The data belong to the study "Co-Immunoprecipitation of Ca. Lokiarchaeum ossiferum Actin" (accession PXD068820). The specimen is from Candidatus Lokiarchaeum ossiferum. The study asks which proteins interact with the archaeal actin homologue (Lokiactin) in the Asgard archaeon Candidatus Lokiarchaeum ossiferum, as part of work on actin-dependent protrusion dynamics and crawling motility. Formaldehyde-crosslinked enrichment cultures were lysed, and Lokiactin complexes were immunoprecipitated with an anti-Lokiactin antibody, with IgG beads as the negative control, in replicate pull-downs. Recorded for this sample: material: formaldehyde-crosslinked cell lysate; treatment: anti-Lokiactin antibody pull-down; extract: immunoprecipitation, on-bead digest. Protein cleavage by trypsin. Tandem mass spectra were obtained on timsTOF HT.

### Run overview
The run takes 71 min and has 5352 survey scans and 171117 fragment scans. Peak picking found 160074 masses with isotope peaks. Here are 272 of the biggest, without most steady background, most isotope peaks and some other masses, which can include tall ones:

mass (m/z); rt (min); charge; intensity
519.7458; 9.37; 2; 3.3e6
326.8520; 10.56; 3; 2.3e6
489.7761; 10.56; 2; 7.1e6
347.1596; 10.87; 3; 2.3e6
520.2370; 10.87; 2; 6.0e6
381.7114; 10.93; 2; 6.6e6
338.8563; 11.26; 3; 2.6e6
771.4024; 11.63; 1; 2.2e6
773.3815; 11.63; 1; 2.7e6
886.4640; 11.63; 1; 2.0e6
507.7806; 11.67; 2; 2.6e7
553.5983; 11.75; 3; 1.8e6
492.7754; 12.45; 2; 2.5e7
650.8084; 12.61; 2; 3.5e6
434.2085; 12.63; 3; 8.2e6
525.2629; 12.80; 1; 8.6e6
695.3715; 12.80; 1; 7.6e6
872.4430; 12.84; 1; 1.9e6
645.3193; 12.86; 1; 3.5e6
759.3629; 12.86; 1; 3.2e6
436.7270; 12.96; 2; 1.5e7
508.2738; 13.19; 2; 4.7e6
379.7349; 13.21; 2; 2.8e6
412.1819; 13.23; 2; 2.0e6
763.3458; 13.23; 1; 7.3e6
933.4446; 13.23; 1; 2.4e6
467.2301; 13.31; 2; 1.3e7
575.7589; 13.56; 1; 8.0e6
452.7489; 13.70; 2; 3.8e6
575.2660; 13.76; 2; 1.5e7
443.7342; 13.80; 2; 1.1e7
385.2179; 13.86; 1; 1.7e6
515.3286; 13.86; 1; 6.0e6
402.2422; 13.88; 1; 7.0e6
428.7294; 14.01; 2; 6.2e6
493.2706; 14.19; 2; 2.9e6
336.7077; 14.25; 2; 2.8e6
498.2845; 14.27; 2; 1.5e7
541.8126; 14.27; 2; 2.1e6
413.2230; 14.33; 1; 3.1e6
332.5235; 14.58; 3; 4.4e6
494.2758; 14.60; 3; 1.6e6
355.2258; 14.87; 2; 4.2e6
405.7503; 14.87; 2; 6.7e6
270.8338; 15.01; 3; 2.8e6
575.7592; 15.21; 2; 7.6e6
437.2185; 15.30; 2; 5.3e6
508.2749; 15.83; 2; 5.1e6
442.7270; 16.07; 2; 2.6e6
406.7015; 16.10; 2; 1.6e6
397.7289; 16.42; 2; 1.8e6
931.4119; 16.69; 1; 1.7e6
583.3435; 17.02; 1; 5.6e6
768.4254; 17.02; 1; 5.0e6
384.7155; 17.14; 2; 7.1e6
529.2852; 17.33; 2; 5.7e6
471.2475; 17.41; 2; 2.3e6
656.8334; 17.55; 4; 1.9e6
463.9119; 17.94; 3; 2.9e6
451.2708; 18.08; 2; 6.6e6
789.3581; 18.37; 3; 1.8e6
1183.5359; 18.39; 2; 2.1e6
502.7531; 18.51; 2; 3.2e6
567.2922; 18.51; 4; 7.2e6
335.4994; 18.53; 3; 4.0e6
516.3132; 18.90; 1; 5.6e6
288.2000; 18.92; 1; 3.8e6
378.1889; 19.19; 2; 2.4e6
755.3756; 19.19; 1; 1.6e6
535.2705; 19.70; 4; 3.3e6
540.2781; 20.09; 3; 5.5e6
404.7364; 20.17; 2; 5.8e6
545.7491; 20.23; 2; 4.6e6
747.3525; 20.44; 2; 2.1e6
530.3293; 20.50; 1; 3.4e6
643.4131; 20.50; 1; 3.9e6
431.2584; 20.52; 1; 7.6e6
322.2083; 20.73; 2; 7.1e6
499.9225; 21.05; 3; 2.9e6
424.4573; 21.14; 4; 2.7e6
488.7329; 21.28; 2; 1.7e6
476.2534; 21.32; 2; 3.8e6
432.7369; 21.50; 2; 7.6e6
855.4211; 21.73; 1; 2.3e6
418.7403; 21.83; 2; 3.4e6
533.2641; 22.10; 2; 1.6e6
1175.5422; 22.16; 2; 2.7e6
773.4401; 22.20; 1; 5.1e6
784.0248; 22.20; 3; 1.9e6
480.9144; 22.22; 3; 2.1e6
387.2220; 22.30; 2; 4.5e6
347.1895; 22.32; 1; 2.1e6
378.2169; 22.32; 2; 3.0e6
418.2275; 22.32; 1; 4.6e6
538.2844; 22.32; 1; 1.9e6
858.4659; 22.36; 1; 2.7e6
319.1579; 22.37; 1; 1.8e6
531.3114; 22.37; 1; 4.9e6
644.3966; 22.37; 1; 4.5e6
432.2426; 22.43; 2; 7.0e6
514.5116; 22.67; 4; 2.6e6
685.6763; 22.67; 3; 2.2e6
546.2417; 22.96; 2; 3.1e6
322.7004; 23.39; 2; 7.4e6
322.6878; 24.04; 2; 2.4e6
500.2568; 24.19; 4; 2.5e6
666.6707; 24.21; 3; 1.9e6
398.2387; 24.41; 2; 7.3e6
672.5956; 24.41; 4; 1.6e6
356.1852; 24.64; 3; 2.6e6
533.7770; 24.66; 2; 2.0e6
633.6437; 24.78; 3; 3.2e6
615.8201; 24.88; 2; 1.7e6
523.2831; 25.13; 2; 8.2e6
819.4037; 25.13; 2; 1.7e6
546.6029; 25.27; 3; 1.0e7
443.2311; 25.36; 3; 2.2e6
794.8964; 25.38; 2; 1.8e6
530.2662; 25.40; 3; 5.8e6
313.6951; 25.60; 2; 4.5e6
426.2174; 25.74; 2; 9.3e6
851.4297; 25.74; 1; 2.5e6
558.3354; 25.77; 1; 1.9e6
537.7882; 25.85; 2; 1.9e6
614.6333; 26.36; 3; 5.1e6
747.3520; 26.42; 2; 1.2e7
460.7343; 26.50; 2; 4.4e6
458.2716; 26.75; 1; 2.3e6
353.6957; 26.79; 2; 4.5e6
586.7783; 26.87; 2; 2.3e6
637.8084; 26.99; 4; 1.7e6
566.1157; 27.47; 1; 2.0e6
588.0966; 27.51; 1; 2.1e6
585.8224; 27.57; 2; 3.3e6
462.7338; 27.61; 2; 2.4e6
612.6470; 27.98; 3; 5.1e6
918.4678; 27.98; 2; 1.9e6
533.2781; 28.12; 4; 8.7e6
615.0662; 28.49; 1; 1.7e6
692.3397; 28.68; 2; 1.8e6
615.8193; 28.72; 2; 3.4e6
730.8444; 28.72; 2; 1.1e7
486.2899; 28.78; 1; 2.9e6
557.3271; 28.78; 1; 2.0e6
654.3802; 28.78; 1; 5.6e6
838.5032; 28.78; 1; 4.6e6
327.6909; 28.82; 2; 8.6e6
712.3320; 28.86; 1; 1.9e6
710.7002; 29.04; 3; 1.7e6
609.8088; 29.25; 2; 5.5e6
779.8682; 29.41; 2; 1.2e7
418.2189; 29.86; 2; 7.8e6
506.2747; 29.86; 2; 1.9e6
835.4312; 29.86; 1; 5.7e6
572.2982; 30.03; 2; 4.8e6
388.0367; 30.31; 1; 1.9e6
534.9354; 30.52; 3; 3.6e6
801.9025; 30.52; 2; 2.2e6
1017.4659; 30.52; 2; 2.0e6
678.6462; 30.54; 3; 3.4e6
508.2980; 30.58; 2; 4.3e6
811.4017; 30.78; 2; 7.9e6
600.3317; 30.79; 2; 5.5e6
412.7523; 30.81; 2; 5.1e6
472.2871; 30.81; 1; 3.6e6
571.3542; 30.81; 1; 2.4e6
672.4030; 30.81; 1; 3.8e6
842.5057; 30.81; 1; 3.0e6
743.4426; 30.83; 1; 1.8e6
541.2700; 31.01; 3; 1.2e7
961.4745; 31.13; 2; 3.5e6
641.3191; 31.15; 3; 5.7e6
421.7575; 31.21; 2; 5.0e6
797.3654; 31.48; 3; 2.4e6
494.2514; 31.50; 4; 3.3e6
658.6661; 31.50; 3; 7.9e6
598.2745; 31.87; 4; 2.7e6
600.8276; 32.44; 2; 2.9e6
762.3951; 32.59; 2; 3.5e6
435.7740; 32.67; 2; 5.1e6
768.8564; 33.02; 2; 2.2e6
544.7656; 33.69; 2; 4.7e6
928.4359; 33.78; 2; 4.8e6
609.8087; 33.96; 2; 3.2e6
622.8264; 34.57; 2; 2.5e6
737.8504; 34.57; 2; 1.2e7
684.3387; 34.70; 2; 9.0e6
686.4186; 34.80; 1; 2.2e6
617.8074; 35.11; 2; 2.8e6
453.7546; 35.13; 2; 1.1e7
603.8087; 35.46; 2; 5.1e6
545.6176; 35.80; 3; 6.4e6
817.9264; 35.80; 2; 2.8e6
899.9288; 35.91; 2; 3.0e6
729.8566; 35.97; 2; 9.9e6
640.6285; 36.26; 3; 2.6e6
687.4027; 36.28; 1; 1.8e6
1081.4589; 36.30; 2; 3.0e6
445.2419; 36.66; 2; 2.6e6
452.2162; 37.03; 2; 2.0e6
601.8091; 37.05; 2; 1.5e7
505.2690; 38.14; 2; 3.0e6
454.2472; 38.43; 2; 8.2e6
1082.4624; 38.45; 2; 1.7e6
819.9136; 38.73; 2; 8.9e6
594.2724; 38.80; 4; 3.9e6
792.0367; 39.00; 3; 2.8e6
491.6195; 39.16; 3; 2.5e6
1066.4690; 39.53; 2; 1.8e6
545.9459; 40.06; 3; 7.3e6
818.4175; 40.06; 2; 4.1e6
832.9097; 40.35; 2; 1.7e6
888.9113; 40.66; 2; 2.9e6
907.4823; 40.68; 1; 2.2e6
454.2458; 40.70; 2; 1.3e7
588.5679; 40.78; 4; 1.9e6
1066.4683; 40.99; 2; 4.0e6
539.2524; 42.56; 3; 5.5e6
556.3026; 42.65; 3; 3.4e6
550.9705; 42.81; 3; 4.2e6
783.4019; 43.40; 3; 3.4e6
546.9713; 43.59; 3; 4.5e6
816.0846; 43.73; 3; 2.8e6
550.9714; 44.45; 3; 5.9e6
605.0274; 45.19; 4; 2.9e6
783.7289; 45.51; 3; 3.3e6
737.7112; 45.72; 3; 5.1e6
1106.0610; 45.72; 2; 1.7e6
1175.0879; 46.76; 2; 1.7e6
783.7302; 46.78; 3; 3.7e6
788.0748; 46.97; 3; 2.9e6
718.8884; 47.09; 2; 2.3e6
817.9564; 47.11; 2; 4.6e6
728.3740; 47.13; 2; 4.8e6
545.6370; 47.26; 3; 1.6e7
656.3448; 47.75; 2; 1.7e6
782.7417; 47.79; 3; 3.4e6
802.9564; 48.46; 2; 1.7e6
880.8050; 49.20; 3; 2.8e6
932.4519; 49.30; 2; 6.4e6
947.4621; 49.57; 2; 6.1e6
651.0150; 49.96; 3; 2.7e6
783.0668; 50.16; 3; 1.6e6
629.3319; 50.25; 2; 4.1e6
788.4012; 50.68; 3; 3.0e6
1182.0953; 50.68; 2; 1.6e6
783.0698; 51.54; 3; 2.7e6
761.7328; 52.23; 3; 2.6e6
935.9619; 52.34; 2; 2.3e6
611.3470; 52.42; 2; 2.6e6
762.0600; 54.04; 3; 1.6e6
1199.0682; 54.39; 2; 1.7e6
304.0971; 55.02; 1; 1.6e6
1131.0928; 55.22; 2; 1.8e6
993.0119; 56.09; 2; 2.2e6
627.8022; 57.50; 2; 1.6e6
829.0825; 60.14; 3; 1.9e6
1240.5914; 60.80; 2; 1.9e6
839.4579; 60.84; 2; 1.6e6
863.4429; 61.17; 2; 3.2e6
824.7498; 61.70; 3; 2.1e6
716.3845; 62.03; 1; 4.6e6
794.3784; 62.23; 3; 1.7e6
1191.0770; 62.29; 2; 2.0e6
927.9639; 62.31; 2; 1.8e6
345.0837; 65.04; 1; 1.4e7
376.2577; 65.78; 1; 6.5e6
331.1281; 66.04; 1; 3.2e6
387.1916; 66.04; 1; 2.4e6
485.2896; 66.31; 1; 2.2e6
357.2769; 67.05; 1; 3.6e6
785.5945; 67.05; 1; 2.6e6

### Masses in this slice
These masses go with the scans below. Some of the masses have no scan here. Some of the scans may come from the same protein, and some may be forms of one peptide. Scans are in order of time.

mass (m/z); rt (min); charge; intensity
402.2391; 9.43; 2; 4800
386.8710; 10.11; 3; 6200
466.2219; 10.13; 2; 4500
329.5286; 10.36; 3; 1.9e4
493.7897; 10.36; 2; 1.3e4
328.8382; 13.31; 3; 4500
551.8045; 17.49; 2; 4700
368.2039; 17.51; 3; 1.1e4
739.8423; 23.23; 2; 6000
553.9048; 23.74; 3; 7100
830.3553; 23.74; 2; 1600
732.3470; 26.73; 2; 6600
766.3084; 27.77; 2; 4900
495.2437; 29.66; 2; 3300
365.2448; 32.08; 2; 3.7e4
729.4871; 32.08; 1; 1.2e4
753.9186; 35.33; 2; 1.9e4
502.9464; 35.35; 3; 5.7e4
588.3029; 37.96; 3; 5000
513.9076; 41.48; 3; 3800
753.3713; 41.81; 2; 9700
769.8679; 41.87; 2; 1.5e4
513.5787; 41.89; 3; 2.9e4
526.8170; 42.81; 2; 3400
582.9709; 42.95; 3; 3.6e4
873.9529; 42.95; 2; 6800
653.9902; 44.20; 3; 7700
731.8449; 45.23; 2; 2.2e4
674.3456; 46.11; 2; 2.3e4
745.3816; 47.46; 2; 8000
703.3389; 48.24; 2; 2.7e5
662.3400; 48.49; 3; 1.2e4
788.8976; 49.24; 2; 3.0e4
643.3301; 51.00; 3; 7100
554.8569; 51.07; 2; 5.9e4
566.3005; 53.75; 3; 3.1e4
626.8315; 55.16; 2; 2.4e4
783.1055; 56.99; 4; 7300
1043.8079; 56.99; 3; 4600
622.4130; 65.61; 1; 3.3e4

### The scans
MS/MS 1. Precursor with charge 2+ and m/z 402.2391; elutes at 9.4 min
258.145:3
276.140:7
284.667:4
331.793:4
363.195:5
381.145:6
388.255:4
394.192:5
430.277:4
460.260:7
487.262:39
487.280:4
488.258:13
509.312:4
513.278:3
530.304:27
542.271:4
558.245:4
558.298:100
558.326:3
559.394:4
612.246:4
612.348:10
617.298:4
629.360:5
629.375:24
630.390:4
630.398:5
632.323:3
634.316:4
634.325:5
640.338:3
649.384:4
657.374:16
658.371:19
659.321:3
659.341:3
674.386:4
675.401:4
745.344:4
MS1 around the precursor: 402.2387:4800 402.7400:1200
Matched peaks: 388.255 -> y4; 487.262 -> b5; 530.304 -> a6; 558.298 -> b6; 629.360 -> y7-18; 629.375 -> a7; 640.338 -> b7-17; 657.374 -> b7
Sequence: RTASAAVK (0.90)

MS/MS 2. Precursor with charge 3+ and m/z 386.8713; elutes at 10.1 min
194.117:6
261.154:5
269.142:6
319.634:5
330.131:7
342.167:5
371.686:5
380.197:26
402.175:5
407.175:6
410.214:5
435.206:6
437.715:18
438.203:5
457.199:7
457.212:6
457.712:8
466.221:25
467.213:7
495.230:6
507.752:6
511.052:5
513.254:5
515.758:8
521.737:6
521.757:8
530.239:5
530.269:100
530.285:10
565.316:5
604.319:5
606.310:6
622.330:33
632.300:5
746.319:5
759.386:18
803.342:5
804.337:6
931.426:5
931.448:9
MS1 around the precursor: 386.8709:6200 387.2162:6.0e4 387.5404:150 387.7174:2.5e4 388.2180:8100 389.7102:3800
Matched peaks: 269.142 -> b5^2+; 371.686 -> y6-17^2+; 380.197 -> y6^2+; 437.715 -> y7^2+; 457.212 -> y8-18^2+; 457.712 -> y8-17^2+; 466.221 -> y8^2+; 521.757 -> y9-17^2+; 530.269 -> y9^2+; 565.316 -> y4; 604.319 -> y5-18; 622.330 -> y5; 759.386 -> y6; 931.448 -> y8
Sequence: VKGDHGDRFK (0.99)

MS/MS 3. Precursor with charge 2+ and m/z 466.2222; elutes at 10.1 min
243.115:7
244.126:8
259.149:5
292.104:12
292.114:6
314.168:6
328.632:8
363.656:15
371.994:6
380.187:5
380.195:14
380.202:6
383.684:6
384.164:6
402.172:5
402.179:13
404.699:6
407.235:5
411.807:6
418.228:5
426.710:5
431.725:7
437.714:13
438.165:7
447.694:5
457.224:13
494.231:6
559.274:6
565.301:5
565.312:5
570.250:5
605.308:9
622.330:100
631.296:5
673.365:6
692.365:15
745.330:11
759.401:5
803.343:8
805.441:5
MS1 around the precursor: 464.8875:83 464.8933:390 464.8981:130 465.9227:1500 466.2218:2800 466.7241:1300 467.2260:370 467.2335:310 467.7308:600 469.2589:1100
Relative to scan 2, the neutral mass is about 227.16 Da lighter. Recurring here: scan 2's y4, y5, y6, y6^2+ and y7^2+.
Matched peaks: 292.104 -> b3-18; 380.195 -> y6^2+; 384.164 -> b7-18^2+; 437.714 -> y7^2+; 457.224 -> prec-18^2+; 565.312 -> y4; 605.308 -> y5-17; 622.330 -> y5; 759.401 -> y6
Sequence: GDHGDRFK (0.98)

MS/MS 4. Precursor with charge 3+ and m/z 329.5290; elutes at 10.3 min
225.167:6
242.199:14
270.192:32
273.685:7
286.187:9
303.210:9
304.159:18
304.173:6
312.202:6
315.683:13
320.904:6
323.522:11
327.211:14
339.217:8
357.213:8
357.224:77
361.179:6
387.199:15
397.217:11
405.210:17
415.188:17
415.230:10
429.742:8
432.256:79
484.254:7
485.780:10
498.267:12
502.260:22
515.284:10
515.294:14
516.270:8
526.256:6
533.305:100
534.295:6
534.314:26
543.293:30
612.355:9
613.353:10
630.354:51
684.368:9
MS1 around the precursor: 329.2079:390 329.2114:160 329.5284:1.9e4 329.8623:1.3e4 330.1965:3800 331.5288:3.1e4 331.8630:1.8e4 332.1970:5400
Matched peaks: 242.199 -> a2; 270.192 -> b2; 286.187 -> y2-17; 303.210 -> y2; 315.683 -> y5^2+; 323.522 -> prec-18^3+; 339.217 -> b3-18; 357.224 -> b3; 387.199 -> int(TER); 415.230 -> y3-17; 432.256 -> y3; 484.254 -> int(PTER); 515.294 -> y4-18; 516.270 -> y4-17; 533.305 -> y4; 612.355 -> y5-18; 630.354 -> y5; 684.368 -> b6
Sequence: RISPTERK (0.99)

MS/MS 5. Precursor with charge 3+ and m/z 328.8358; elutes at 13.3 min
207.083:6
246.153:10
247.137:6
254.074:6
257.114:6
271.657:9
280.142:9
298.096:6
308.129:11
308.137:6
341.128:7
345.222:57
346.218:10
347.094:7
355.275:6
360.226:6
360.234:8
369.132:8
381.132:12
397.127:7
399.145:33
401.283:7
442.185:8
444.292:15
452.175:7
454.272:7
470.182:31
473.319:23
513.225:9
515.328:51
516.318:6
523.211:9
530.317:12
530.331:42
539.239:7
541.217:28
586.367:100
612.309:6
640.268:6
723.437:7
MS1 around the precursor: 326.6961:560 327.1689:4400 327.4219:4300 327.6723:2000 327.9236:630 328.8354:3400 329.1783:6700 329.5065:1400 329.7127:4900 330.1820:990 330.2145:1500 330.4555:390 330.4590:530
Matched peaks: 246.153 -> y2; 280.142 -> int(HAA); 298.096 -> int(C(cam)H); 345.222 -> y3; 369.132 -> int(C(cam)HA); 381.132 -> b3-18; 399.145 -> b3; 442.185 -> a4; 444.292 -> y4; 452.175 -> b4-18; 470.182 -> b4; 513.225 -> a5; 515.328 -> y5; 523.211 -> b5-18; 541.217 -> b5; 586.367 -> y6; 723.437 -> y7
Sequence: TC(cam)HAAVVAR (0.90)

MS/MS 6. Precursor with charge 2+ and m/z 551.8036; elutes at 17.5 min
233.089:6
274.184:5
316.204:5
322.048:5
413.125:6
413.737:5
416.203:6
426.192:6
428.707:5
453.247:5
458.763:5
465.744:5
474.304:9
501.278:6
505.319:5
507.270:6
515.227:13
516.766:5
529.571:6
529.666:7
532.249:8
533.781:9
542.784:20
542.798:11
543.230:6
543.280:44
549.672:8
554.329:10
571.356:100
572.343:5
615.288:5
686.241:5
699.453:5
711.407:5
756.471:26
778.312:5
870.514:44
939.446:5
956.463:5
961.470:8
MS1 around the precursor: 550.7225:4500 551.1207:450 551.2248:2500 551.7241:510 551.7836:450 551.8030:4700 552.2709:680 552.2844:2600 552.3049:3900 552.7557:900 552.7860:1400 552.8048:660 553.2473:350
Matched peaks: 274.184 -> y2; 474.304 -> y4; 501.278 -> y9^2+; 515.227 -> b5-17; 532.249 -> b5; 542.798 -> prec-18^2+; 554.329 -> y5-17; 571.356 -> y5; 699.453 -> y6; 756.471 -> y7; 870.514 -> y8
Sequence: TMNGKPVTVR (0.99)

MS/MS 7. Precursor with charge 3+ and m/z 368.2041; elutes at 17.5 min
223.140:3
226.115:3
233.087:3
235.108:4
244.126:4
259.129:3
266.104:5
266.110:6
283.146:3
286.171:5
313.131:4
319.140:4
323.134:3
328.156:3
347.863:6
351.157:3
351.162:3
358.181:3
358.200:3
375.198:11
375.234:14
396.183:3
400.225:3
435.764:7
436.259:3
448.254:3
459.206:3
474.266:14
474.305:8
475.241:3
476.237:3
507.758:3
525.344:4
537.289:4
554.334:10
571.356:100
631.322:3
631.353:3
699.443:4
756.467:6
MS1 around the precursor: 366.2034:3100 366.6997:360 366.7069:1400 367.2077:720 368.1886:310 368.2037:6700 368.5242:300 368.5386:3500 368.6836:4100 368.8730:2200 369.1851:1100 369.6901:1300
Same neutral mass as scan 6, at another charge and at about the same time. Recurring here: that scan's y4, y5, y6 and y7.
Matched peaks: 319.140 -> a3; 375.234 -> y3; 435.764 -> y8^2+; 474.305 -> y4; 554.334 -> y5-17; 571.356 -> y5; 699.443 -> y6; 756.467 -> y7
Sequence: TMNGKPVTVR (0.99)

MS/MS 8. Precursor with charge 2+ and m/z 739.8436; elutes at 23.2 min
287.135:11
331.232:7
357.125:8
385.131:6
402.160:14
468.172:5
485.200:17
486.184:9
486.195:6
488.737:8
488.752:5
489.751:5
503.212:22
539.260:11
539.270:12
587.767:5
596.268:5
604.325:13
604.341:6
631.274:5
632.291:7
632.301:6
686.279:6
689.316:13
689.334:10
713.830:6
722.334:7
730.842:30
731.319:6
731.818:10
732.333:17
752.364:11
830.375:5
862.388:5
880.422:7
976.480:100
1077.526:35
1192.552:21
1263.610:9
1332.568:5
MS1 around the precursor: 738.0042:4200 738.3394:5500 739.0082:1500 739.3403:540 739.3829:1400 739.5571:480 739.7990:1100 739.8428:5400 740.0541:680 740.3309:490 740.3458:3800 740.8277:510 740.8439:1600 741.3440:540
Matched peaks: 287.135 -> b3; 331.232 -> y3; 385.131 -> b4-17; 402.160 -> b4; 485.200 -> b5-18; 486.184 -> b5-17; 488.737 -> y9^2+; 503.212 -> b5; 539.270 -> y10^2+; 587.767 -> y11-18^2+; 604.325 -> y6; 632.301 -> y12^2+; 689.316 -> y13^2+; 730.842 -> prec-18^2+; 731.319 -> prec-17^2+; 862.388 -> y8-17; 976.480 -> y9; 1077.526 -> y10; 1192.552 -> y11; 1263.610 -> y12; 1332.568 -> b13
Sequence: TNADTPQM(ox)ASDAIK (0.99)

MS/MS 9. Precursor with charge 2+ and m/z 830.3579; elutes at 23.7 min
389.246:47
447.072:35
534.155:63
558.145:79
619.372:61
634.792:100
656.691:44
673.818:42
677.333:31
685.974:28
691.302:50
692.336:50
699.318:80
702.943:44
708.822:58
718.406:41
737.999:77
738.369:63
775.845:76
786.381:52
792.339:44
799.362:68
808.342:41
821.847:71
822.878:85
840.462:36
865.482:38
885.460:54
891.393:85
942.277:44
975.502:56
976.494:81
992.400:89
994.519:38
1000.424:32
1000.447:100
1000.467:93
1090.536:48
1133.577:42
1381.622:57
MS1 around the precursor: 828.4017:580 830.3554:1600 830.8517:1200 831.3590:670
Matched peaks: 389.246 -> y3; 699.318 -> y11^2+; 718.406 -> y6; 821.847 -> prec-17^2+; 865.482 -> y7; 976.494 -> y8-18; 994.519 -> y8
Sequence: DM(ox)QDC(cam)EFTVENKK (0.90)

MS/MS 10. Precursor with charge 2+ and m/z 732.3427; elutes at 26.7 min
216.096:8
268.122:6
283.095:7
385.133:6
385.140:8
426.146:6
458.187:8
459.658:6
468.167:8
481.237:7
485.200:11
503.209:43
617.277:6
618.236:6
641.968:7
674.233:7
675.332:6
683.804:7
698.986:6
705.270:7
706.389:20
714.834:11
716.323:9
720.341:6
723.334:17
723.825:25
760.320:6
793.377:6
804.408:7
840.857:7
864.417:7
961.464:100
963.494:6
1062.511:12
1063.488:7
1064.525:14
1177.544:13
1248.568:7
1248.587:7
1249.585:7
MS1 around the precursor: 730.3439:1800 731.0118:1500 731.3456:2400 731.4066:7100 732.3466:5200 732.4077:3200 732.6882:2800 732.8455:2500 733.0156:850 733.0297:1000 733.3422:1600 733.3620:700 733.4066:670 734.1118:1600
Compared with scan 8, this peptide measures about 15.00 Da lighter. Recurring here: scan 8's b5. Shifted by that mass, divided by the ion's charge: that scan's y9 to 961.464, y9^2+ to 481.237, y10 to 1062.511, y11 to 1177.544, y12 to 1248.587.
Matched peaks: 216.096 -> b2; 385.133 -> b4-17; 481.237 -> y9^2+; 485.200 -> b5-18; 503.209 -> b5; 723.334 -> prec-18^2+; 723.825 -> prec-17^2+; 864.417 -> y8; 961.464 -> y9; 1062.511 -> y10; 1177.544 -> y11; 1248.587 -> y12; 1249.585 -> y12 13C
Sequence: TNADTPQ(deam)MASDAIK (0.70); none of these (0.30)

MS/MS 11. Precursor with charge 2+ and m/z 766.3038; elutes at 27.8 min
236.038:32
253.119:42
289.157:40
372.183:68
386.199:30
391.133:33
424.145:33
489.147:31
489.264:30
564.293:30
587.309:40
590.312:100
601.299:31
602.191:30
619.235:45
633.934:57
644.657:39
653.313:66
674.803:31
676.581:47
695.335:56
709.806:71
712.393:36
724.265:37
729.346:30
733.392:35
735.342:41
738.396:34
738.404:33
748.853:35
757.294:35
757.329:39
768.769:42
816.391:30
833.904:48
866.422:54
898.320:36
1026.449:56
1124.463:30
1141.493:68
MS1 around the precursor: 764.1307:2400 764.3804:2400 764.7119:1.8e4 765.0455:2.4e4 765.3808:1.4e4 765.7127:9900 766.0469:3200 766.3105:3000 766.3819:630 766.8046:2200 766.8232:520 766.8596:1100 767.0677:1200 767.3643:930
Matched peaks: 372.183 -> y3-18; 391.133 -> b3; 489.264 -> y4; 590.312 -> y5; 757.294 -> prec-18^2+; 866.422 -> y7; 1026.449 -> y8; 1124.463 -> y9-17; 1141.493 -> y9
Sequence: DM(ox)QDC(cam)EFTVENK (0.90)

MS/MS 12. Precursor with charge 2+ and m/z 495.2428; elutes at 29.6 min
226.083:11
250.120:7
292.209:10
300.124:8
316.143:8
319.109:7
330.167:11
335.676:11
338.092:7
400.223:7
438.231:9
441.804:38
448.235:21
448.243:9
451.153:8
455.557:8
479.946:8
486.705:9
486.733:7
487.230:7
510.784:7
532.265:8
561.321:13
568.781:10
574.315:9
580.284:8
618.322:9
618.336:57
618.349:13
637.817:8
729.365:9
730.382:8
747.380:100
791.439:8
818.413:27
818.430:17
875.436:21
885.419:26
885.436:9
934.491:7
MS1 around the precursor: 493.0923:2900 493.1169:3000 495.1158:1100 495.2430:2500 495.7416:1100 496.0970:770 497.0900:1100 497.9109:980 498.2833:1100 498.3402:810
Matched peaks: 226.083 -> b3-17; 438.231 -> y9^2+; 448.235 -> y4; 486.733 -> prec-17^2+; 487.230 -> prec-17^2+ 13C; 561.321 -> y5; 618.336 -> y6; 729.365 -> y7-18; 747.380 -> y7; 818.413 -> y8; 875.436 -> y9
Sequence: NGAEGIGLCR (0.99)

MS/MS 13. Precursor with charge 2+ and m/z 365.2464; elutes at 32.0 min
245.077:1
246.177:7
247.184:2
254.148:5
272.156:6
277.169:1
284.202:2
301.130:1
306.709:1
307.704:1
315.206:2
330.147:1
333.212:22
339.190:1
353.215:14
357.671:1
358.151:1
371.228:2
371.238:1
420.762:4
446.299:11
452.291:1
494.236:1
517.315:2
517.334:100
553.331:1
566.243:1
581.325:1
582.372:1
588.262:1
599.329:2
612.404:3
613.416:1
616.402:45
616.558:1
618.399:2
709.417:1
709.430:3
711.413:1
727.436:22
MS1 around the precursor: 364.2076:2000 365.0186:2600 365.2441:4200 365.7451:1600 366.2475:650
Matched peaks: 246.177 -> y2; 284.202 -> b3; 315.206 -> y3-18; 333.212 -> y3; 371.228 -> int(VAIS); 446.299 -> y4; 517.334 -> y5; 616.402 -> y6
Sequence: LVAISVK (0.99)

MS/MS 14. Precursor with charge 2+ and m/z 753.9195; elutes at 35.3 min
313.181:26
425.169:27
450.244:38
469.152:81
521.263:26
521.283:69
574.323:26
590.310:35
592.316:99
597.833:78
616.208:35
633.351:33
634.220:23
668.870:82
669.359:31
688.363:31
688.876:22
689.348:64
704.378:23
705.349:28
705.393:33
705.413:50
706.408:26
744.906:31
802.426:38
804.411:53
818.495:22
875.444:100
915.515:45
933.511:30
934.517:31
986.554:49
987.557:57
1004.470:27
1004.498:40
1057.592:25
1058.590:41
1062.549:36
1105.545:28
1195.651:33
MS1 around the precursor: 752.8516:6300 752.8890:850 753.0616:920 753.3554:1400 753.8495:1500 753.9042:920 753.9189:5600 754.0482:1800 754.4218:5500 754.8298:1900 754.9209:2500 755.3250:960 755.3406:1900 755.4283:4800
Matched peaks: 313.181 -> b4; 450.244 -> b5; 521.283 -> b6; 574.323 -> y5; 592.316 -> b7; 597.833 -> y11^2+; 633.351 -> y12^2+; 668.870 -> y13^2+; 688.363 -> b14^2+; 689.348 -> y6; 704.378 -> y14^2+; 705.413 -> b8; 744.906 -> prec-18^2+; 802.426 -> y7; 818.495 -> b9; 915.515 -> y8; 933.511 -> b10; 934.517 -> b10 13C; 986.554 -> y9; 987.557 -> y9 13C; 1057.592 -> y10; 1062.549 -> b11
Sequence: VAAAHAAILDEQGKL (0.99)

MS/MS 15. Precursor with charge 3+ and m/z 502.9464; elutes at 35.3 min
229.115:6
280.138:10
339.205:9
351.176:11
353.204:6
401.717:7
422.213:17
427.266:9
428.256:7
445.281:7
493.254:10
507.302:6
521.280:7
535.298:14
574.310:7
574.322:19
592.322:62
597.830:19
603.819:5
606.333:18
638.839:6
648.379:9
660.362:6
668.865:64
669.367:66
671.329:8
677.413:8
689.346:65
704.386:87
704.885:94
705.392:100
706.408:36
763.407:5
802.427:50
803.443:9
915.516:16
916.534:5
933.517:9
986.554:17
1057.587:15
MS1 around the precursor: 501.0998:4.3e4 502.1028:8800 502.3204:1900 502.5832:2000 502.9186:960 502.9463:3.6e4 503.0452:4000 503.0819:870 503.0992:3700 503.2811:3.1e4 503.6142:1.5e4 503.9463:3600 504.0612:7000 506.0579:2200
The same neutral mass as scan 14, in a different charge state and at about the same time. Recurring here: that scan's y6, y7, y8, y9, y10, y11^2+, y13^2+ and y14^2+.
Matched peaks: 280.138 -> int(AAH); 351.176 -> int(AAAH); 353.204 -> b8^2+; 401.717 -> y7^2+; 427.266 -> y4-18; 428.256 -> y4-17; 445.281 -> y4; 521.280 -> b6; 574.310 -> b7-18; 574.322 -> y5; 592.322 -> b7; 597.830 -> y11^2+; 660.362 -> y13-17^2+; 668.865 -> y13^2+; 669.367 -> y13^2+ 13C; 671.329 -> y6-18; 677.413 -> a8; 689.346 -> y6; 704.386 -> y14^2+; 704.885 -> y14^2+ 13C; 705.392 -> b8; 802.427 -> y7; 915.516 -> y8; 933.517 -> b10; 986.554 -> y9; 1057.587 -> y10
Sequence: VAAAHAAILDEQGKL (0.99)

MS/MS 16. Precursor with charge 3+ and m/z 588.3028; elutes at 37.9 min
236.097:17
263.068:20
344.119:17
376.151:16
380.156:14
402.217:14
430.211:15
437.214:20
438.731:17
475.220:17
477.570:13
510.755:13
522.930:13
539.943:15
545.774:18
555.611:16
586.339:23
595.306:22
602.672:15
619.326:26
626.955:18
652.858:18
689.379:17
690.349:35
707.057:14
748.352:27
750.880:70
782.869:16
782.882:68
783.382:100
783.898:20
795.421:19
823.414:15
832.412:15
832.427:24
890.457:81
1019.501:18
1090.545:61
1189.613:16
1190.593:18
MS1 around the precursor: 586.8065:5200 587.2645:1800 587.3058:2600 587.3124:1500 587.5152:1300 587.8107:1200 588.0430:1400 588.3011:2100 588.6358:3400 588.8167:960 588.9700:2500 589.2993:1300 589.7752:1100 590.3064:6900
Matched peaks: 402.217 -> y6^2+; 437.214 -> y7-17^2+; 475.220 -> int(VDM(ox)I); 545.774 -> y9^2+; 595.306 -> y10^2+; 690.349 -> y5; 750.880 -> y13-64^2+; 782.882 -> y13^2+; 783.382 -> y13^2+ 13C; 823.414 -> y14-18^2+; 832.412 -> y14^2+; 890.457 -> y7; 1019.501 -> y8; 1090.545 -> y9; 1189.613 -> y10
Sequence: VVDM(ox)IVAESLEEREK (0.99)

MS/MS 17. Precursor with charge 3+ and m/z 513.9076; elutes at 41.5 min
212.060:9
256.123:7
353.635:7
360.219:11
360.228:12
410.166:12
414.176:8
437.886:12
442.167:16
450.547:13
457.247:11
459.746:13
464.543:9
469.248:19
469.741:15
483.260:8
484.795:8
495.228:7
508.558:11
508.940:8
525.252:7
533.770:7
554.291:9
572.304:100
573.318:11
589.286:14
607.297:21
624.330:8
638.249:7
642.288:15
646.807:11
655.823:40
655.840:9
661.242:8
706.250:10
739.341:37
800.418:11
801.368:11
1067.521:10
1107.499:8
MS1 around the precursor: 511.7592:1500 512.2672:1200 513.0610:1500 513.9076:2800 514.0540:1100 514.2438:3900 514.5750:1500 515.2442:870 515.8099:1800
Matched peaks: 360.228 -> y4; 414.176 -> int(FEH); 469.248 -> y9^2+; 525.252 -> y10-17^2+; 533.770 -> y10^2+; 572.304 -> y6; 607.297 -> y11^2+; 646.807 -> y12-18^2+; 655.823 -> y12^2+; 739.341 -> int(PFEHLD); 800.418 -> y8
Sequence: DNPFEHLDPN(deam)GVGK (0.95)

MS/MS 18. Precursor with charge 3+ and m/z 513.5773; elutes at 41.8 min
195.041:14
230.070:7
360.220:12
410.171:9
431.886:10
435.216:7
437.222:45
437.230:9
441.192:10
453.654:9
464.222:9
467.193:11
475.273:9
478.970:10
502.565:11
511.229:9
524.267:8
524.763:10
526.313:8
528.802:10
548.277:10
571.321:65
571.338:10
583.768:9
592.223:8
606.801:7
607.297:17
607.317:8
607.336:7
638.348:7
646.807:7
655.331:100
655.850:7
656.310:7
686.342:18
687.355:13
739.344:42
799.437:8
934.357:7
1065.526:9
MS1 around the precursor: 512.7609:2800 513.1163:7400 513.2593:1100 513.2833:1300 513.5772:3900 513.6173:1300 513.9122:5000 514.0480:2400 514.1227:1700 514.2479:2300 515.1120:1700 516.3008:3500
Relative to scan 17, this peptide measures about 0.99 Da lighter. The peaks in common include that scan's y4. Shifted by that mass, divided by the ion's charge: that scan's y6 to 571.321, y8 to 799.437, y11^2+ to 606.801, y12^2+ to 655.331.
Matched peaks: 360.220 -> y4; 437.222 -> y12^3+; 511.229 -> int(PFEH); 524.267 -> y10-18^2+; 524.763 -> y10-17^2+; 571.321 -> y6; 606.801 -> y11^2+; 646.807 -> y12-17^2+; 655.331 -> y12^2+; 686.342 -> y7; 799.437 -> y8; 1065.526 -> y10
Sequence: DNPFEHLDPNGVGK (0.99)

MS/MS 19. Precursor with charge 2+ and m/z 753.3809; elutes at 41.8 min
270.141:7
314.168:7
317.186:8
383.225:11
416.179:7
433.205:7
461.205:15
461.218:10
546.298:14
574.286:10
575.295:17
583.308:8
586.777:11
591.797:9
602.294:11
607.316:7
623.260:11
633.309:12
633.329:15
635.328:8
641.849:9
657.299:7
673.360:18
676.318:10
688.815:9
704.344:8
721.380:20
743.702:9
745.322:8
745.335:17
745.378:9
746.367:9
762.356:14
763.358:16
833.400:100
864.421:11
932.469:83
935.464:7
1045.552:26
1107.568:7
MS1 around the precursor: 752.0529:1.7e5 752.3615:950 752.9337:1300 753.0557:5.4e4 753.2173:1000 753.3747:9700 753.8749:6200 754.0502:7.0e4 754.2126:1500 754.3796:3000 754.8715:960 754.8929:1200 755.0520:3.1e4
Relative to scan 16, the neutral mass is about 257.14 Da lighter. Moved by the same mass: that scan's y5 to 433.205 (y3 here), y7 to 633.329 (y5 here), y8 to 762.356 (y6 here), y9 to 833.400 (y7 here), y10 to 932.469 (y8 here).
Matched peaks: 314.168 -> b3; 416.179 -> y3-17; 433.205 -> y3; 461.205 -> b4; 546.298 -> a5; 574.286 -> b5; 633.329 -> y5; 673.360 -> b6; 721.380 -> prec-64^2+; 745.335 -> y6-17; 762.356 -> y6; 833.400 -> y7; 932.469 -> y8; 1045.552 -> y9
Sequence: VVDM(ox)IVAESLEER (0.99)

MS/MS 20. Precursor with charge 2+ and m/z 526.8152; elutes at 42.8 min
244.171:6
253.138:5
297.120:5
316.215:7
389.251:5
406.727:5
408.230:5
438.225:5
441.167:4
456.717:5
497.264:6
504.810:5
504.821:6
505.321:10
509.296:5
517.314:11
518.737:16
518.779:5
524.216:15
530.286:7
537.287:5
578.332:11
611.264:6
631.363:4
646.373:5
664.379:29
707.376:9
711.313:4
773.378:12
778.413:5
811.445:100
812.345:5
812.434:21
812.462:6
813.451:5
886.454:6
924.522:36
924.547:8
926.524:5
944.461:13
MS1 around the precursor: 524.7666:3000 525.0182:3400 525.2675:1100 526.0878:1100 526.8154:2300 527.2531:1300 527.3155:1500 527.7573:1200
Matched peaks: 389.251 -> b3; 408.230 -> int(LFF); 517.314 -> y4; 646.373 -> y5-18; 664.379 -> y5; 811.445 -> y6; 924.522 -> y7
Sequence: KLFFLQTR (0.95)

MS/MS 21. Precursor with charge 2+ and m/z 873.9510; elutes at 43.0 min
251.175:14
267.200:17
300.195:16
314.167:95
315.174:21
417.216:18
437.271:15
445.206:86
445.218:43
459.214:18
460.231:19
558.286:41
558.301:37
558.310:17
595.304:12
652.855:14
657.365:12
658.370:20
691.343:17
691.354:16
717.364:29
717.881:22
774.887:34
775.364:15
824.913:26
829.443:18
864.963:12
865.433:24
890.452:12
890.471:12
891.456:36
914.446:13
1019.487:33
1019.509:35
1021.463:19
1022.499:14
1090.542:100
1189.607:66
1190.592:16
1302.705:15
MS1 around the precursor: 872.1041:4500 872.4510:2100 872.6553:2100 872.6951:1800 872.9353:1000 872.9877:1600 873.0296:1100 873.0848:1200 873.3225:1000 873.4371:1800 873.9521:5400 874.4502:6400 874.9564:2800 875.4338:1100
Compared with scan 16, this peptide measures about 16.00 Da lighter. Recurring here: that scan's y7, y8, y9, y10 and y10^2+. Moved by the same mass, divided by the ion's charge: that scan's y13^2+ to 774.887.
Matched peaks: 314.167 -> b3; 417.216 -> a4; 445.206 -> b4; 558.301 -> b5; 595.304 -> y10^2+; 657.365 -> b6; 717.364 -> y12^2+; 774.887 -> y13^2+; 865.433 -> prec-17^2+; 890.452 -> y7; 1019.509 -> y8; 1090.542 -> y9; 1189.607 -> y10; 1302.705 -> y11
Sequence: VVDMIVAESLEEREK (0.99)

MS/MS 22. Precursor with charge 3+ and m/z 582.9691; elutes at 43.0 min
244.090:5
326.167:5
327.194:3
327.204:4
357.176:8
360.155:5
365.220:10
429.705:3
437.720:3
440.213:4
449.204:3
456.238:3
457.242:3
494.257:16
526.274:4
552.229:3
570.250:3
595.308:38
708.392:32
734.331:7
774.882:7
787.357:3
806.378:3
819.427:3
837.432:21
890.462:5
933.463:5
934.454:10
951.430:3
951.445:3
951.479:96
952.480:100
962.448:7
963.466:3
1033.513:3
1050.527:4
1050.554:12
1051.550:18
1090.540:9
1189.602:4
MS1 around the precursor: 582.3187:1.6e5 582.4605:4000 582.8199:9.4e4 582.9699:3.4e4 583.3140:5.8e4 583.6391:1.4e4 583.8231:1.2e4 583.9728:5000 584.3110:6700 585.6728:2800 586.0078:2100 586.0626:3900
Same neutral mass as scan 21, in a different charge state and at about the same time. Shared peaks include that scan's y7, y9, y10, y10^2+ and y13^2+.
Matched peaks: 595.308 -> y10^2+; 774.882 -> y13^2+; 890.462 -> y7; 1090.540 -> y9; 1189.602 -> y10
Sequence: VVDMIVAESLEEREK (0.90)

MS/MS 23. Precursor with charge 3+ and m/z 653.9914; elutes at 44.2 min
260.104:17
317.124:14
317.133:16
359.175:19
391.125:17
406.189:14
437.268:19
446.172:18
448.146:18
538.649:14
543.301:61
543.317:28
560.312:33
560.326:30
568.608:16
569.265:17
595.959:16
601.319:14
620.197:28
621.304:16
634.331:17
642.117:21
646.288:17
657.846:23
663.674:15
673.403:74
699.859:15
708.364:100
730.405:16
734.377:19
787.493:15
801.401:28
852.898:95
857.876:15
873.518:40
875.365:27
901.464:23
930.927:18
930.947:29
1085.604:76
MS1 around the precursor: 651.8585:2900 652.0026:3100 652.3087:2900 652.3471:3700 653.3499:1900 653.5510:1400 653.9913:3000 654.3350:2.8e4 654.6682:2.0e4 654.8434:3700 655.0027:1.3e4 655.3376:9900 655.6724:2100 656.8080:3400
Matched peaks: 359.175 -> b4; 437.268 -> y7^2+; 543.301 -> y9^2+; 560.326 -> y4; 646.288 -> b7; 657.846 -> y12^2+; 673.403 -> y5; 699.859 -> y13-17^2+; 708.364 -> y13^2+; 801.401 -> y15^2+; 852.898 -> y16^2+; 873.518 -> y7; 875.365 -> b10; 930.947 -> y18^2+; 1085.604 -> y9
Sequence: VGVCGETGGDPDSILLYHK (0.99)

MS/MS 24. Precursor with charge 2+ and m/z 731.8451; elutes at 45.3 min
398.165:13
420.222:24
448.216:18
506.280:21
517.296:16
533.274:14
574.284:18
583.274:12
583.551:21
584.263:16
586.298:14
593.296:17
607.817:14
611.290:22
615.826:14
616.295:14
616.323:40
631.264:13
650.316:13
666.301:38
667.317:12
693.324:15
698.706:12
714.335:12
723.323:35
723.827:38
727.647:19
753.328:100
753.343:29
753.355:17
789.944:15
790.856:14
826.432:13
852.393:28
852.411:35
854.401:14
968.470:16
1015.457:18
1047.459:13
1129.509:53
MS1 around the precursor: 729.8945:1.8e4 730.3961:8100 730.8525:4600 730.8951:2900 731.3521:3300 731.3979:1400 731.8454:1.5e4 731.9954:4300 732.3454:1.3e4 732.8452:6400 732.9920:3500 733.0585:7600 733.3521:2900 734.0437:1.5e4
Matched peaks: 420.222 -> a4; 448.216 -> b4; 506.280 -> y4; 611.290 -> b5; 650.316 -> y11^2+; 666.301 -> y5; 693.324 -> b6-17; 723.323 -> prec-17^2+; 723.827 -> prec-17^2+ 13C; 753.328 -> y6; 852.411 -> y7; 1015.457 -> y8; 1129.509 -> y9
Sequence: YGLNYVSC(cam)SPFR (0.99)

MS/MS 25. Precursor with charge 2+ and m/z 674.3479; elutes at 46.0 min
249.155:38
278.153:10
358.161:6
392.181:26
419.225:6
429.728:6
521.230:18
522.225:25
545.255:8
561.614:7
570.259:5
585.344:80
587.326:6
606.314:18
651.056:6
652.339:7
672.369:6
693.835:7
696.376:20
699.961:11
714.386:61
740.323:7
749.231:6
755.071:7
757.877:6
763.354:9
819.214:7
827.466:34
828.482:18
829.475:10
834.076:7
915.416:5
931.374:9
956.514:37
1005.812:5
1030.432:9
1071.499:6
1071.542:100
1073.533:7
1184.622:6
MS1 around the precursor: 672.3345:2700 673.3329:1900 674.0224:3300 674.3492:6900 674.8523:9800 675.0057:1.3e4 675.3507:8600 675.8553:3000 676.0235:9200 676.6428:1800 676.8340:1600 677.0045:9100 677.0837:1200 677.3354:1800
Matched peaks: 278.153 -> y2; 358.161 -> int(IDE); 392.181 -> b3; 521.230 -> b4; 585.344 -> y5; 696.376 -> y6-18; 714.386 -> y6; 763.354 -> b6; 827.466 -> y7; 956.514 -> y8; 1071.542 -> y9; 1184.622 -> y10
Sequence: YIDEIEPPIMK (0.99)

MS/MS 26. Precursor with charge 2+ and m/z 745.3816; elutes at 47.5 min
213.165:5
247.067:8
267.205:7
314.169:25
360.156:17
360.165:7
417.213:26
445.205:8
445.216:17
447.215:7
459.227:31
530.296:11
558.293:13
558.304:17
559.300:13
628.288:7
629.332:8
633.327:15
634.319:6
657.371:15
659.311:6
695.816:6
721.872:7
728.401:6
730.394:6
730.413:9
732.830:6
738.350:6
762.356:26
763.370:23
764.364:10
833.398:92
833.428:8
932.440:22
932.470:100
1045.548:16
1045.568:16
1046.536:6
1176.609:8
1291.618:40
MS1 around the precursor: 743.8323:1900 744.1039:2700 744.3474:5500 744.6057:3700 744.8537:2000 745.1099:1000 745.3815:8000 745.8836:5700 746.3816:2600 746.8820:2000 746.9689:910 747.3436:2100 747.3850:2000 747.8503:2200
Relative to scan 19, this peptide measures about 16.00 Da lighter. Shared peaks include that scan's b3, y5, y6, y7, y8 and y9. Shifted by that mass: that scan's b4 to 445.216, b5 to 558.293, b6 to 657.371.
Matched peaks: 314.169 -> b3; 360.156 -> int(DMI); 417.213 -> a4; 445.216 -> b4; 459.227 -> int(VDMI); 558.293 -> b5; 633.327 -> y5; 657.371 -> b6; 728.401 -> b7; 762.356 -> y6; 833.398 -> y7; 932.470 -> y8; 1045.548 -> y9; 1176.609 -> y10; 1291.618 -> y11
Sequence: VVDMIVAESLEER (0.99)

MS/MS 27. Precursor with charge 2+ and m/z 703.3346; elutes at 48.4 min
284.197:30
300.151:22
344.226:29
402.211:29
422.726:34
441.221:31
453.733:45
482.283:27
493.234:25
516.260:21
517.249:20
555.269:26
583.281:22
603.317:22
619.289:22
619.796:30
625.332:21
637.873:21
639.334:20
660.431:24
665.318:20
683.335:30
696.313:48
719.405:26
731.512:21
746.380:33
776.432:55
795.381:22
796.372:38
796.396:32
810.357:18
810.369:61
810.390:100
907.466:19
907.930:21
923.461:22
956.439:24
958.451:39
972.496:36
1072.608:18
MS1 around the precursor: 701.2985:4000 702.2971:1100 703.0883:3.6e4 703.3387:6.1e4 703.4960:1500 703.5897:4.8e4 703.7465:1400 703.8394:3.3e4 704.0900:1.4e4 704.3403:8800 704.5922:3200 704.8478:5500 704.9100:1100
Against scan 24, this peptide measures about 57.02 Da lighter. Shifted by that mass: scan 24's y6 to 696.313, y7 to 795.381, y8 to 958.451.
Matched peaks: 402.211 -> y3-17; 696.313 -> y6; 795.381 -> y7; 958.451 -> y8
Sequence: YGLNYVSCSPFR (0.80); none of these (0.20)

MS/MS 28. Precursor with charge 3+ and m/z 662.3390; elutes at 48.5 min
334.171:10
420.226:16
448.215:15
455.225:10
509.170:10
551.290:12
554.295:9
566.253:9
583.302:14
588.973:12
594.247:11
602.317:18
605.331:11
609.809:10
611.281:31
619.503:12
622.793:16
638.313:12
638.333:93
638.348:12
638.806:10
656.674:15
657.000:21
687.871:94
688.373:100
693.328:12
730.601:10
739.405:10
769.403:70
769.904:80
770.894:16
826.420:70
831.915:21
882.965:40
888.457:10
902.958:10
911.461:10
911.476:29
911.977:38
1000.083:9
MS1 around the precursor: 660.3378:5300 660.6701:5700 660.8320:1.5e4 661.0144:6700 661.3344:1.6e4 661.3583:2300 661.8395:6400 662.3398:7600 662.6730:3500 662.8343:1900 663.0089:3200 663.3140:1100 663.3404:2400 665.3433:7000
Compared with scan 24, this peptide measures about 522.32 Da heavier. The peaks in common include scan 24's b4 and b5. Moved by the same mass, divided by the ion's charge: scan 24's y11^2+ to 911.476 (y16^2+ here).
Matched peaks: 334.171 -> b3; 420.226 -> a4; 448.215 -> b4; 594.247 -> b5-17; 611.281 -> b5; 638.333 -> y11^2+; 656.674 -> prec-17^3+; 687.871 -> y12^2+; 688.373 -> y12^2+ 13C; 693.328 -> b6-17; 769.403 -> y13^2+; 769.904 -> y13^2+ 13C; 826.420 -> y14^2+; 882.965 -> y15^2+; 902.958 -> y16-17^2+; 911.476 -> y16^2+; 911.977 -> y16^2+ 13C
Sequence: YGLNYVSC(cam)SPFRVPVAR (0.90)

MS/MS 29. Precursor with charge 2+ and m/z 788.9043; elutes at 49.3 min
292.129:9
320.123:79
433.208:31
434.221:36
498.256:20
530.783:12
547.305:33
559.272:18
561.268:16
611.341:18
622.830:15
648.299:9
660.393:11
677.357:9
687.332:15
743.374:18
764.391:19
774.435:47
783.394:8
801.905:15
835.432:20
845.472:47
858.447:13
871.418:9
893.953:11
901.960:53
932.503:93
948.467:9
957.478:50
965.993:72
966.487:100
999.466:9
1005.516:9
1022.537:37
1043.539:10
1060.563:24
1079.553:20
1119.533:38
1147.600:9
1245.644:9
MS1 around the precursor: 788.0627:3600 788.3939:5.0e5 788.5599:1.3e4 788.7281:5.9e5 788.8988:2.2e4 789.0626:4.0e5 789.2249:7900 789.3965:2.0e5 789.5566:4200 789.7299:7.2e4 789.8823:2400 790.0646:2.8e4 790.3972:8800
Matched peaks: 498.256 -> b5; 611.341 -> b6; 677.357 -> y6; 764.391 -> y7; 835.432 -> y8; 948.467 -> y9-18; 966.487 -> y9; 1079.553 -> y10
Sequence: PLASEIMASANFTPK (0.90)

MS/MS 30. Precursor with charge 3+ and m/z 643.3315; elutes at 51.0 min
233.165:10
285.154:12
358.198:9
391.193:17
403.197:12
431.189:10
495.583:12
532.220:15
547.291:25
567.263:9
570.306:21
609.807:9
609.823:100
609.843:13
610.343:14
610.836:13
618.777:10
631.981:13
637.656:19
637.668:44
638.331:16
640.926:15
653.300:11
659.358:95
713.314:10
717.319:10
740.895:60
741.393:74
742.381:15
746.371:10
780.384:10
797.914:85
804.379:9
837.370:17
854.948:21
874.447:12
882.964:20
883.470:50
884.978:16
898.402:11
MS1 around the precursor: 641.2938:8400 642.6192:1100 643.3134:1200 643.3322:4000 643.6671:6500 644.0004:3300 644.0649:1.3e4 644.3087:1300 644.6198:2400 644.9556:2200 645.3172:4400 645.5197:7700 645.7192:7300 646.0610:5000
Relative to scan 28, the neutral mass is about 57.02 Da lighter. Shifted by that mass, divided by the ion's charge: that scan's y11^2+ to 609.823, y12^2+ to 659.358, y13^2+ to 740.895, y14^2+ to 797.914, y16^2+ to 882.964.
Matched peaks: 285.154 -> int(GLN); 431.189 -> b4-17; 609.823 -> y11^2+; 637.656 -> prec-17^3+; 659.358 -> y12^2+; 740.895 -> y13^2+; 741.393 -> y13^2+ 13C; 797.914 -> y14^2+; 874.447 -> y16-17^2+; 882.964 -> y16^2+
Sequence: YGLNYVSCSPFRVPVAR (0.90)

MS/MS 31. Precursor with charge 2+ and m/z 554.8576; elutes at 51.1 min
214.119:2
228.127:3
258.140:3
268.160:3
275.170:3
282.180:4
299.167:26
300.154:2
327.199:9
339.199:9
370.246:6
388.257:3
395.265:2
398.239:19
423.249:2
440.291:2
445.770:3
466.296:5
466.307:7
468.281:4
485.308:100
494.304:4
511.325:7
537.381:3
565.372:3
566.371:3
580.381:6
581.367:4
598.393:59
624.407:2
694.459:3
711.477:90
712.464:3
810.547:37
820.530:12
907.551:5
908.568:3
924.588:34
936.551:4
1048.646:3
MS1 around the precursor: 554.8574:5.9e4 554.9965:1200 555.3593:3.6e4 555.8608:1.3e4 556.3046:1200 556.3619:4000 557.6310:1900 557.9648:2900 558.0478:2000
Matched peaks: 214.119 -> int(NV); 275.170 -> y2; 299.167 -> b3; 370.246 -> y3-18; 388.257 -> y3; 398.239 -> b4; 468.281 -> y4-17; 485.308 -> y4; 511.325 -> b5; 581.367 -> y5-17; 598.393 -> y5; 624.407 -> b6; 711.477 -> y6; 810.547 -> y7; 924.588 -> y8
Sequence: ALNVLLPLQK (0.99)

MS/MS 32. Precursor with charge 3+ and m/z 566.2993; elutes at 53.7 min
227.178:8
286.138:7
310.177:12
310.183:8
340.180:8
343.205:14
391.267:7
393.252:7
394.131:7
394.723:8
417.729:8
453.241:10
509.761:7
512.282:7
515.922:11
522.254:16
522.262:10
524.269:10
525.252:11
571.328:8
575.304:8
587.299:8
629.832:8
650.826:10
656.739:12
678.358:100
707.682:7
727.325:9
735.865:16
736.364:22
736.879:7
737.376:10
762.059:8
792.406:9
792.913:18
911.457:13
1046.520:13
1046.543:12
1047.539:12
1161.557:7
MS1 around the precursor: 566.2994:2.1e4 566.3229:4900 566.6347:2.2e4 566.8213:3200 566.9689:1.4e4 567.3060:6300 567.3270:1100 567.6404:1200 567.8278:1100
Matched peaks: 227.178 -> b2; 310.177 -> y2; 522.254 -> y4; 629.832 -> y10^2+; 678.358 -> y11^2+; 735.865 -> y12^2+; 736.364 -> y12^2+ 13C; 792.406 -> y13^2+; 911.457 -> y7
Sequence: LLDPPLHEFLPDYK (0.99)

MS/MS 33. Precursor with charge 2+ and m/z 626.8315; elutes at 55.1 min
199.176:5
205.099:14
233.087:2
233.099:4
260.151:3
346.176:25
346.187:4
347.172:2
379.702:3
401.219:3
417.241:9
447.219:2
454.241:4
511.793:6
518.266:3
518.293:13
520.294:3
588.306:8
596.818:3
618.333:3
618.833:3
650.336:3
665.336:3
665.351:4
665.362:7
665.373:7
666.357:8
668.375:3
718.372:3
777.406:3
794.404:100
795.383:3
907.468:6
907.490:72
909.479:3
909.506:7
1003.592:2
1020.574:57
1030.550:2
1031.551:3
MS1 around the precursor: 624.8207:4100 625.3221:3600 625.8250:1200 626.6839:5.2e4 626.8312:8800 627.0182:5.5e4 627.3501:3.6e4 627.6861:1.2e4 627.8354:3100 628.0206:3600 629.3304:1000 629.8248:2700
Matched peaks: 205.099 -> a2; 233.099 -> b2; 346.176 -> b3; 417.241 -> y3; 454.241 -> y7^2+; 518.293 -> y4; 588.306 -> b5; 665.362 -> y5; 794.404 -> y6; 907.490 -> y7; 1020.574 -> y8
Sequence: TMLIEFTELR (0.99)

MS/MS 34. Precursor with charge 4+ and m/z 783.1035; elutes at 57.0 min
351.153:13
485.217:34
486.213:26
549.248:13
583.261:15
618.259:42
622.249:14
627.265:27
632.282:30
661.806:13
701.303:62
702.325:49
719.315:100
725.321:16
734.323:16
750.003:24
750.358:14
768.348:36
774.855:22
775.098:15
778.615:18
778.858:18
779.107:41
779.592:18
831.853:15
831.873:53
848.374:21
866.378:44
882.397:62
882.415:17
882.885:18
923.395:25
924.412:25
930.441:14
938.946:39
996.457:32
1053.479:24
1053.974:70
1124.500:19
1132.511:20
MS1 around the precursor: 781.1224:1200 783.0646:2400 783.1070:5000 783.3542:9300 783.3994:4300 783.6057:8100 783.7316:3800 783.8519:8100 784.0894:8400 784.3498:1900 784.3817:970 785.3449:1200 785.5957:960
Matched peaks: 351.153 -> b6-18^2+; 485.217 -> b4; 618.259 -> b11-18^2+; 627.265 -> b11^2+; 632.282 -> b5; 701.303 -> b6-18; 702.325 -> y12^2+; 719.315 -> b6; 725.321 -> b13-18^2+; 734.323 -> b13^2+; 778.858 -> prec-17^4+; 779.107 -> prec-17^4+ 13C; 831.873 -> y14^2+; 848.374 -> b7-18; 866.378 -> b7; 882.397 -> y15^2+; 923.395 -> b8; 930.441 -> y16-17^2+; 938.946 -> y16^2+; 996.457 -> y17^2+; 1053.479 -> y18^2+; 1132.511 -> y20^2+
Sequence: HAEFFSFGTNDLTQMTYGFSRDDVESK (0.90)

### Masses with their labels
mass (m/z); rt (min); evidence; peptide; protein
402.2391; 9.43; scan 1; RTASAAVK; pyruvate, phosphate dikinase (A0ABY6HRP1)
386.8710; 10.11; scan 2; VKGDHGDRFK; pyruvate, phosphate dikinase (A0ABY6HRP1)
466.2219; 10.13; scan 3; GDHGDRFK; pyruvate, phosphate dikinase (A0ABY6HRP1)
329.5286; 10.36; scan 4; RISPTERK; pyruvate, phosphate dikinase (A0ABY6HRP1)
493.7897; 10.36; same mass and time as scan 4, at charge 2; RISPTERK; pyruvate, phosphate dikinase (A0ABY6HRP1)
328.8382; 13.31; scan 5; TC(cam)HAAVVAR; pyruvate, phosphate dikinase (A0ABY6HRP1)
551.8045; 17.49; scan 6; TMNGKPVTVR; pyruvate, phosphate dikinase (A0ABY6HRP1)
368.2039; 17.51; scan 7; TMNGKPVTVR; pyruvate, phosphate dikinase (A0ABY6HRP1)
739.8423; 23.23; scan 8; TNADTPQM(ox)ASDAIK; pyruvate, phosphate dikinase (A0ABY6HRP1)
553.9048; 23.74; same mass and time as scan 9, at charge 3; DM(ox)QDC(cam)EFTVENKK; pyruvate, phosphate dikinase (A0ABY6HRP1)
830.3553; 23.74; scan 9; DM(ox)QDC(cam)EFTVENKK; pyruvate, phosphate dikinase (A0ABY6HRP1)
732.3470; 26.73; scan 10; TNADTPQ(deam)MASDAIK (uncertain); pyruvate, phosphate dikinase (A0ABY6HRP1), if the peptide is right
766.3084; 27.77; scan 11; DM(ox)QDC(cam)EFTVENK; pyruvate, phosphate dikinase (A0ABY6HRP1)
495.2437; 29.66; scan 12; NGAEGIGLCR; pyruvate, phosphate dikinase (A0ABY6HRP1)
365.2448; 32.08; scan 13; LVAISVK; pyruvate, phosphate dikinase (A0ABY6HRP1)
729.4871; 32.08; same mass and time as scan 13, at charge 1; LVAISVK; pyruvate, phosphate dikinase (A0ABY6HRP1)
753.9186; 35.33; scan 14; VAAAHAAILDEQGKL; pyruvate, phosphate dikinase (A0ABY6HRP1)
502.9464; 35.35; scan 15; VAAAHAAILDEQGKL; pyruvate, phosphate dikinase (A0ABY6HRP1)
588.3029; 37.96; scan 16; VVDM(ox)IVAESLEEREK; pyruvate, phosphate dikinase (A0ABY6HRP1)
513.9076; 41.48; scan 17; DNPFEHLDPN(deam)GVGK; pyruvate, phosphate dikinase (A0ABY6HRP1)
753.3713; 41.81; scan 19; VVDM(ox)IVAESLEER; pyruvate, phosphate dikinase (A0ABY6HRP1)
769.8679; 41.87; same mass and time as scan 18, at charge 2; DNPFEHLDPNGVGK; pyruvate, phosphate dikinase (A0ABY6HRP1)
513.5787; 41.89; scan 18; DNPFEHLDPNGVGK; pyruvate, phosphate dikinase (A0ABY6HRP1)
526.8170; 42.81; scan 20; KLFFLQTR; pyruvate, phosphate dikinase (A0ABY6HRP1)
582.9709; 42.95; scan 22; VVDMIVAESLEEREK; pyruvate, phosphate dikinase (A0ABY6HRP1)
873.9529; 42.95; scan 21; VVDMIVAESLEEREK; pyruvate, phosphate dikinase (A0ABY6HRP1)
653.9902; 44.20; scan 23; VGVCGETGGDPDSILLYHK; pyruvate, phosphate dikinase (A0ABY6HRP1)
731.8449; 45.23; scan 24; YGLNYVSC(cam)SPFR; pyruvate, phosphate dikinase (A0ABY6HRP1)
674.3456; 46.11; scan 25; YIDEIEPPIMK; pyruvate, phosphate dikinase (A0ABY6HRP1)
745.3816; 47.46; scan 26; VVDMIVAESLEER; pyruvate, phosphate dikinase (A0ABY6HRP1)
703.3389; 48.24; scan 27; YGLNYVSCSPFR (uncertain); pyruvate, phosphate dikinase (A0ABY6HRP1), if the peptide is right
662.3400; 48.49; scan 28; YGLNYVSC(cam)SPFRVPVAR; pyruvate, phosphate dikinase (A0ABY6HRP1)
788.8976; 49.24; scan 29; PLASEIMASANFTPK; pyruvate, phosphate dikinase (A0ABY6HRP1)
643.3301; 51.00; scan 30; YGLNYVSCSPFRVPVAR; pyruvate, phosphate dikinase (A0ABY6HRP1)
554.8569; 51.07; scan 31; ALNVLLPLQK; pyruvate, phosphate dikinase (A0ABY6HRP1)
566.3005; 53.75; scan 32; LLDPPLHEFLPDYK; pyruvate, phosphate dikinase (A0ABY6HRP1)
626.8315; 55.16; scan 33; TMLIEFTELR; pyruvate, phosphate dikinase (A0ABY6HRP1)
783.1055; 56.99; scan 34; HAEFFSFGTNDLTQMTYGFSRDDVESK; pyruvate, phosphate dikinase (A0ABY6HRP1)
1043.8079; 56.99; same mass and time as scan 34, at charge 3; HAEFFSFGTNDLTQMTYGFSRDDVESK; pyruvate, phosphate dikinase (A0ABY6HRP1)
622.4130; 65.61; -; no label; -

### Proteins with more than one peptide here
- Scans 1, 2, 3, 4, 5, 6, 7, 8, 9, 11, 12, 13, 14, 15, 16, 17, 18, 19, 20, 21, 22, 23, 24, 25, 26, 28, 29, 30, 31, 32, 33 and 34: 25 peptides of pyruvate, phosphate dikinase (NEF87_001511, A0ABY6HRP1). These scans cover residues 322-341, 345-352, 384-391, 455-463, 541-564, 578-602, 611-654, 733-747, 771-797, 802-833 and 844-894 of its 894 residues. Scans 10 and 27 may belong here too.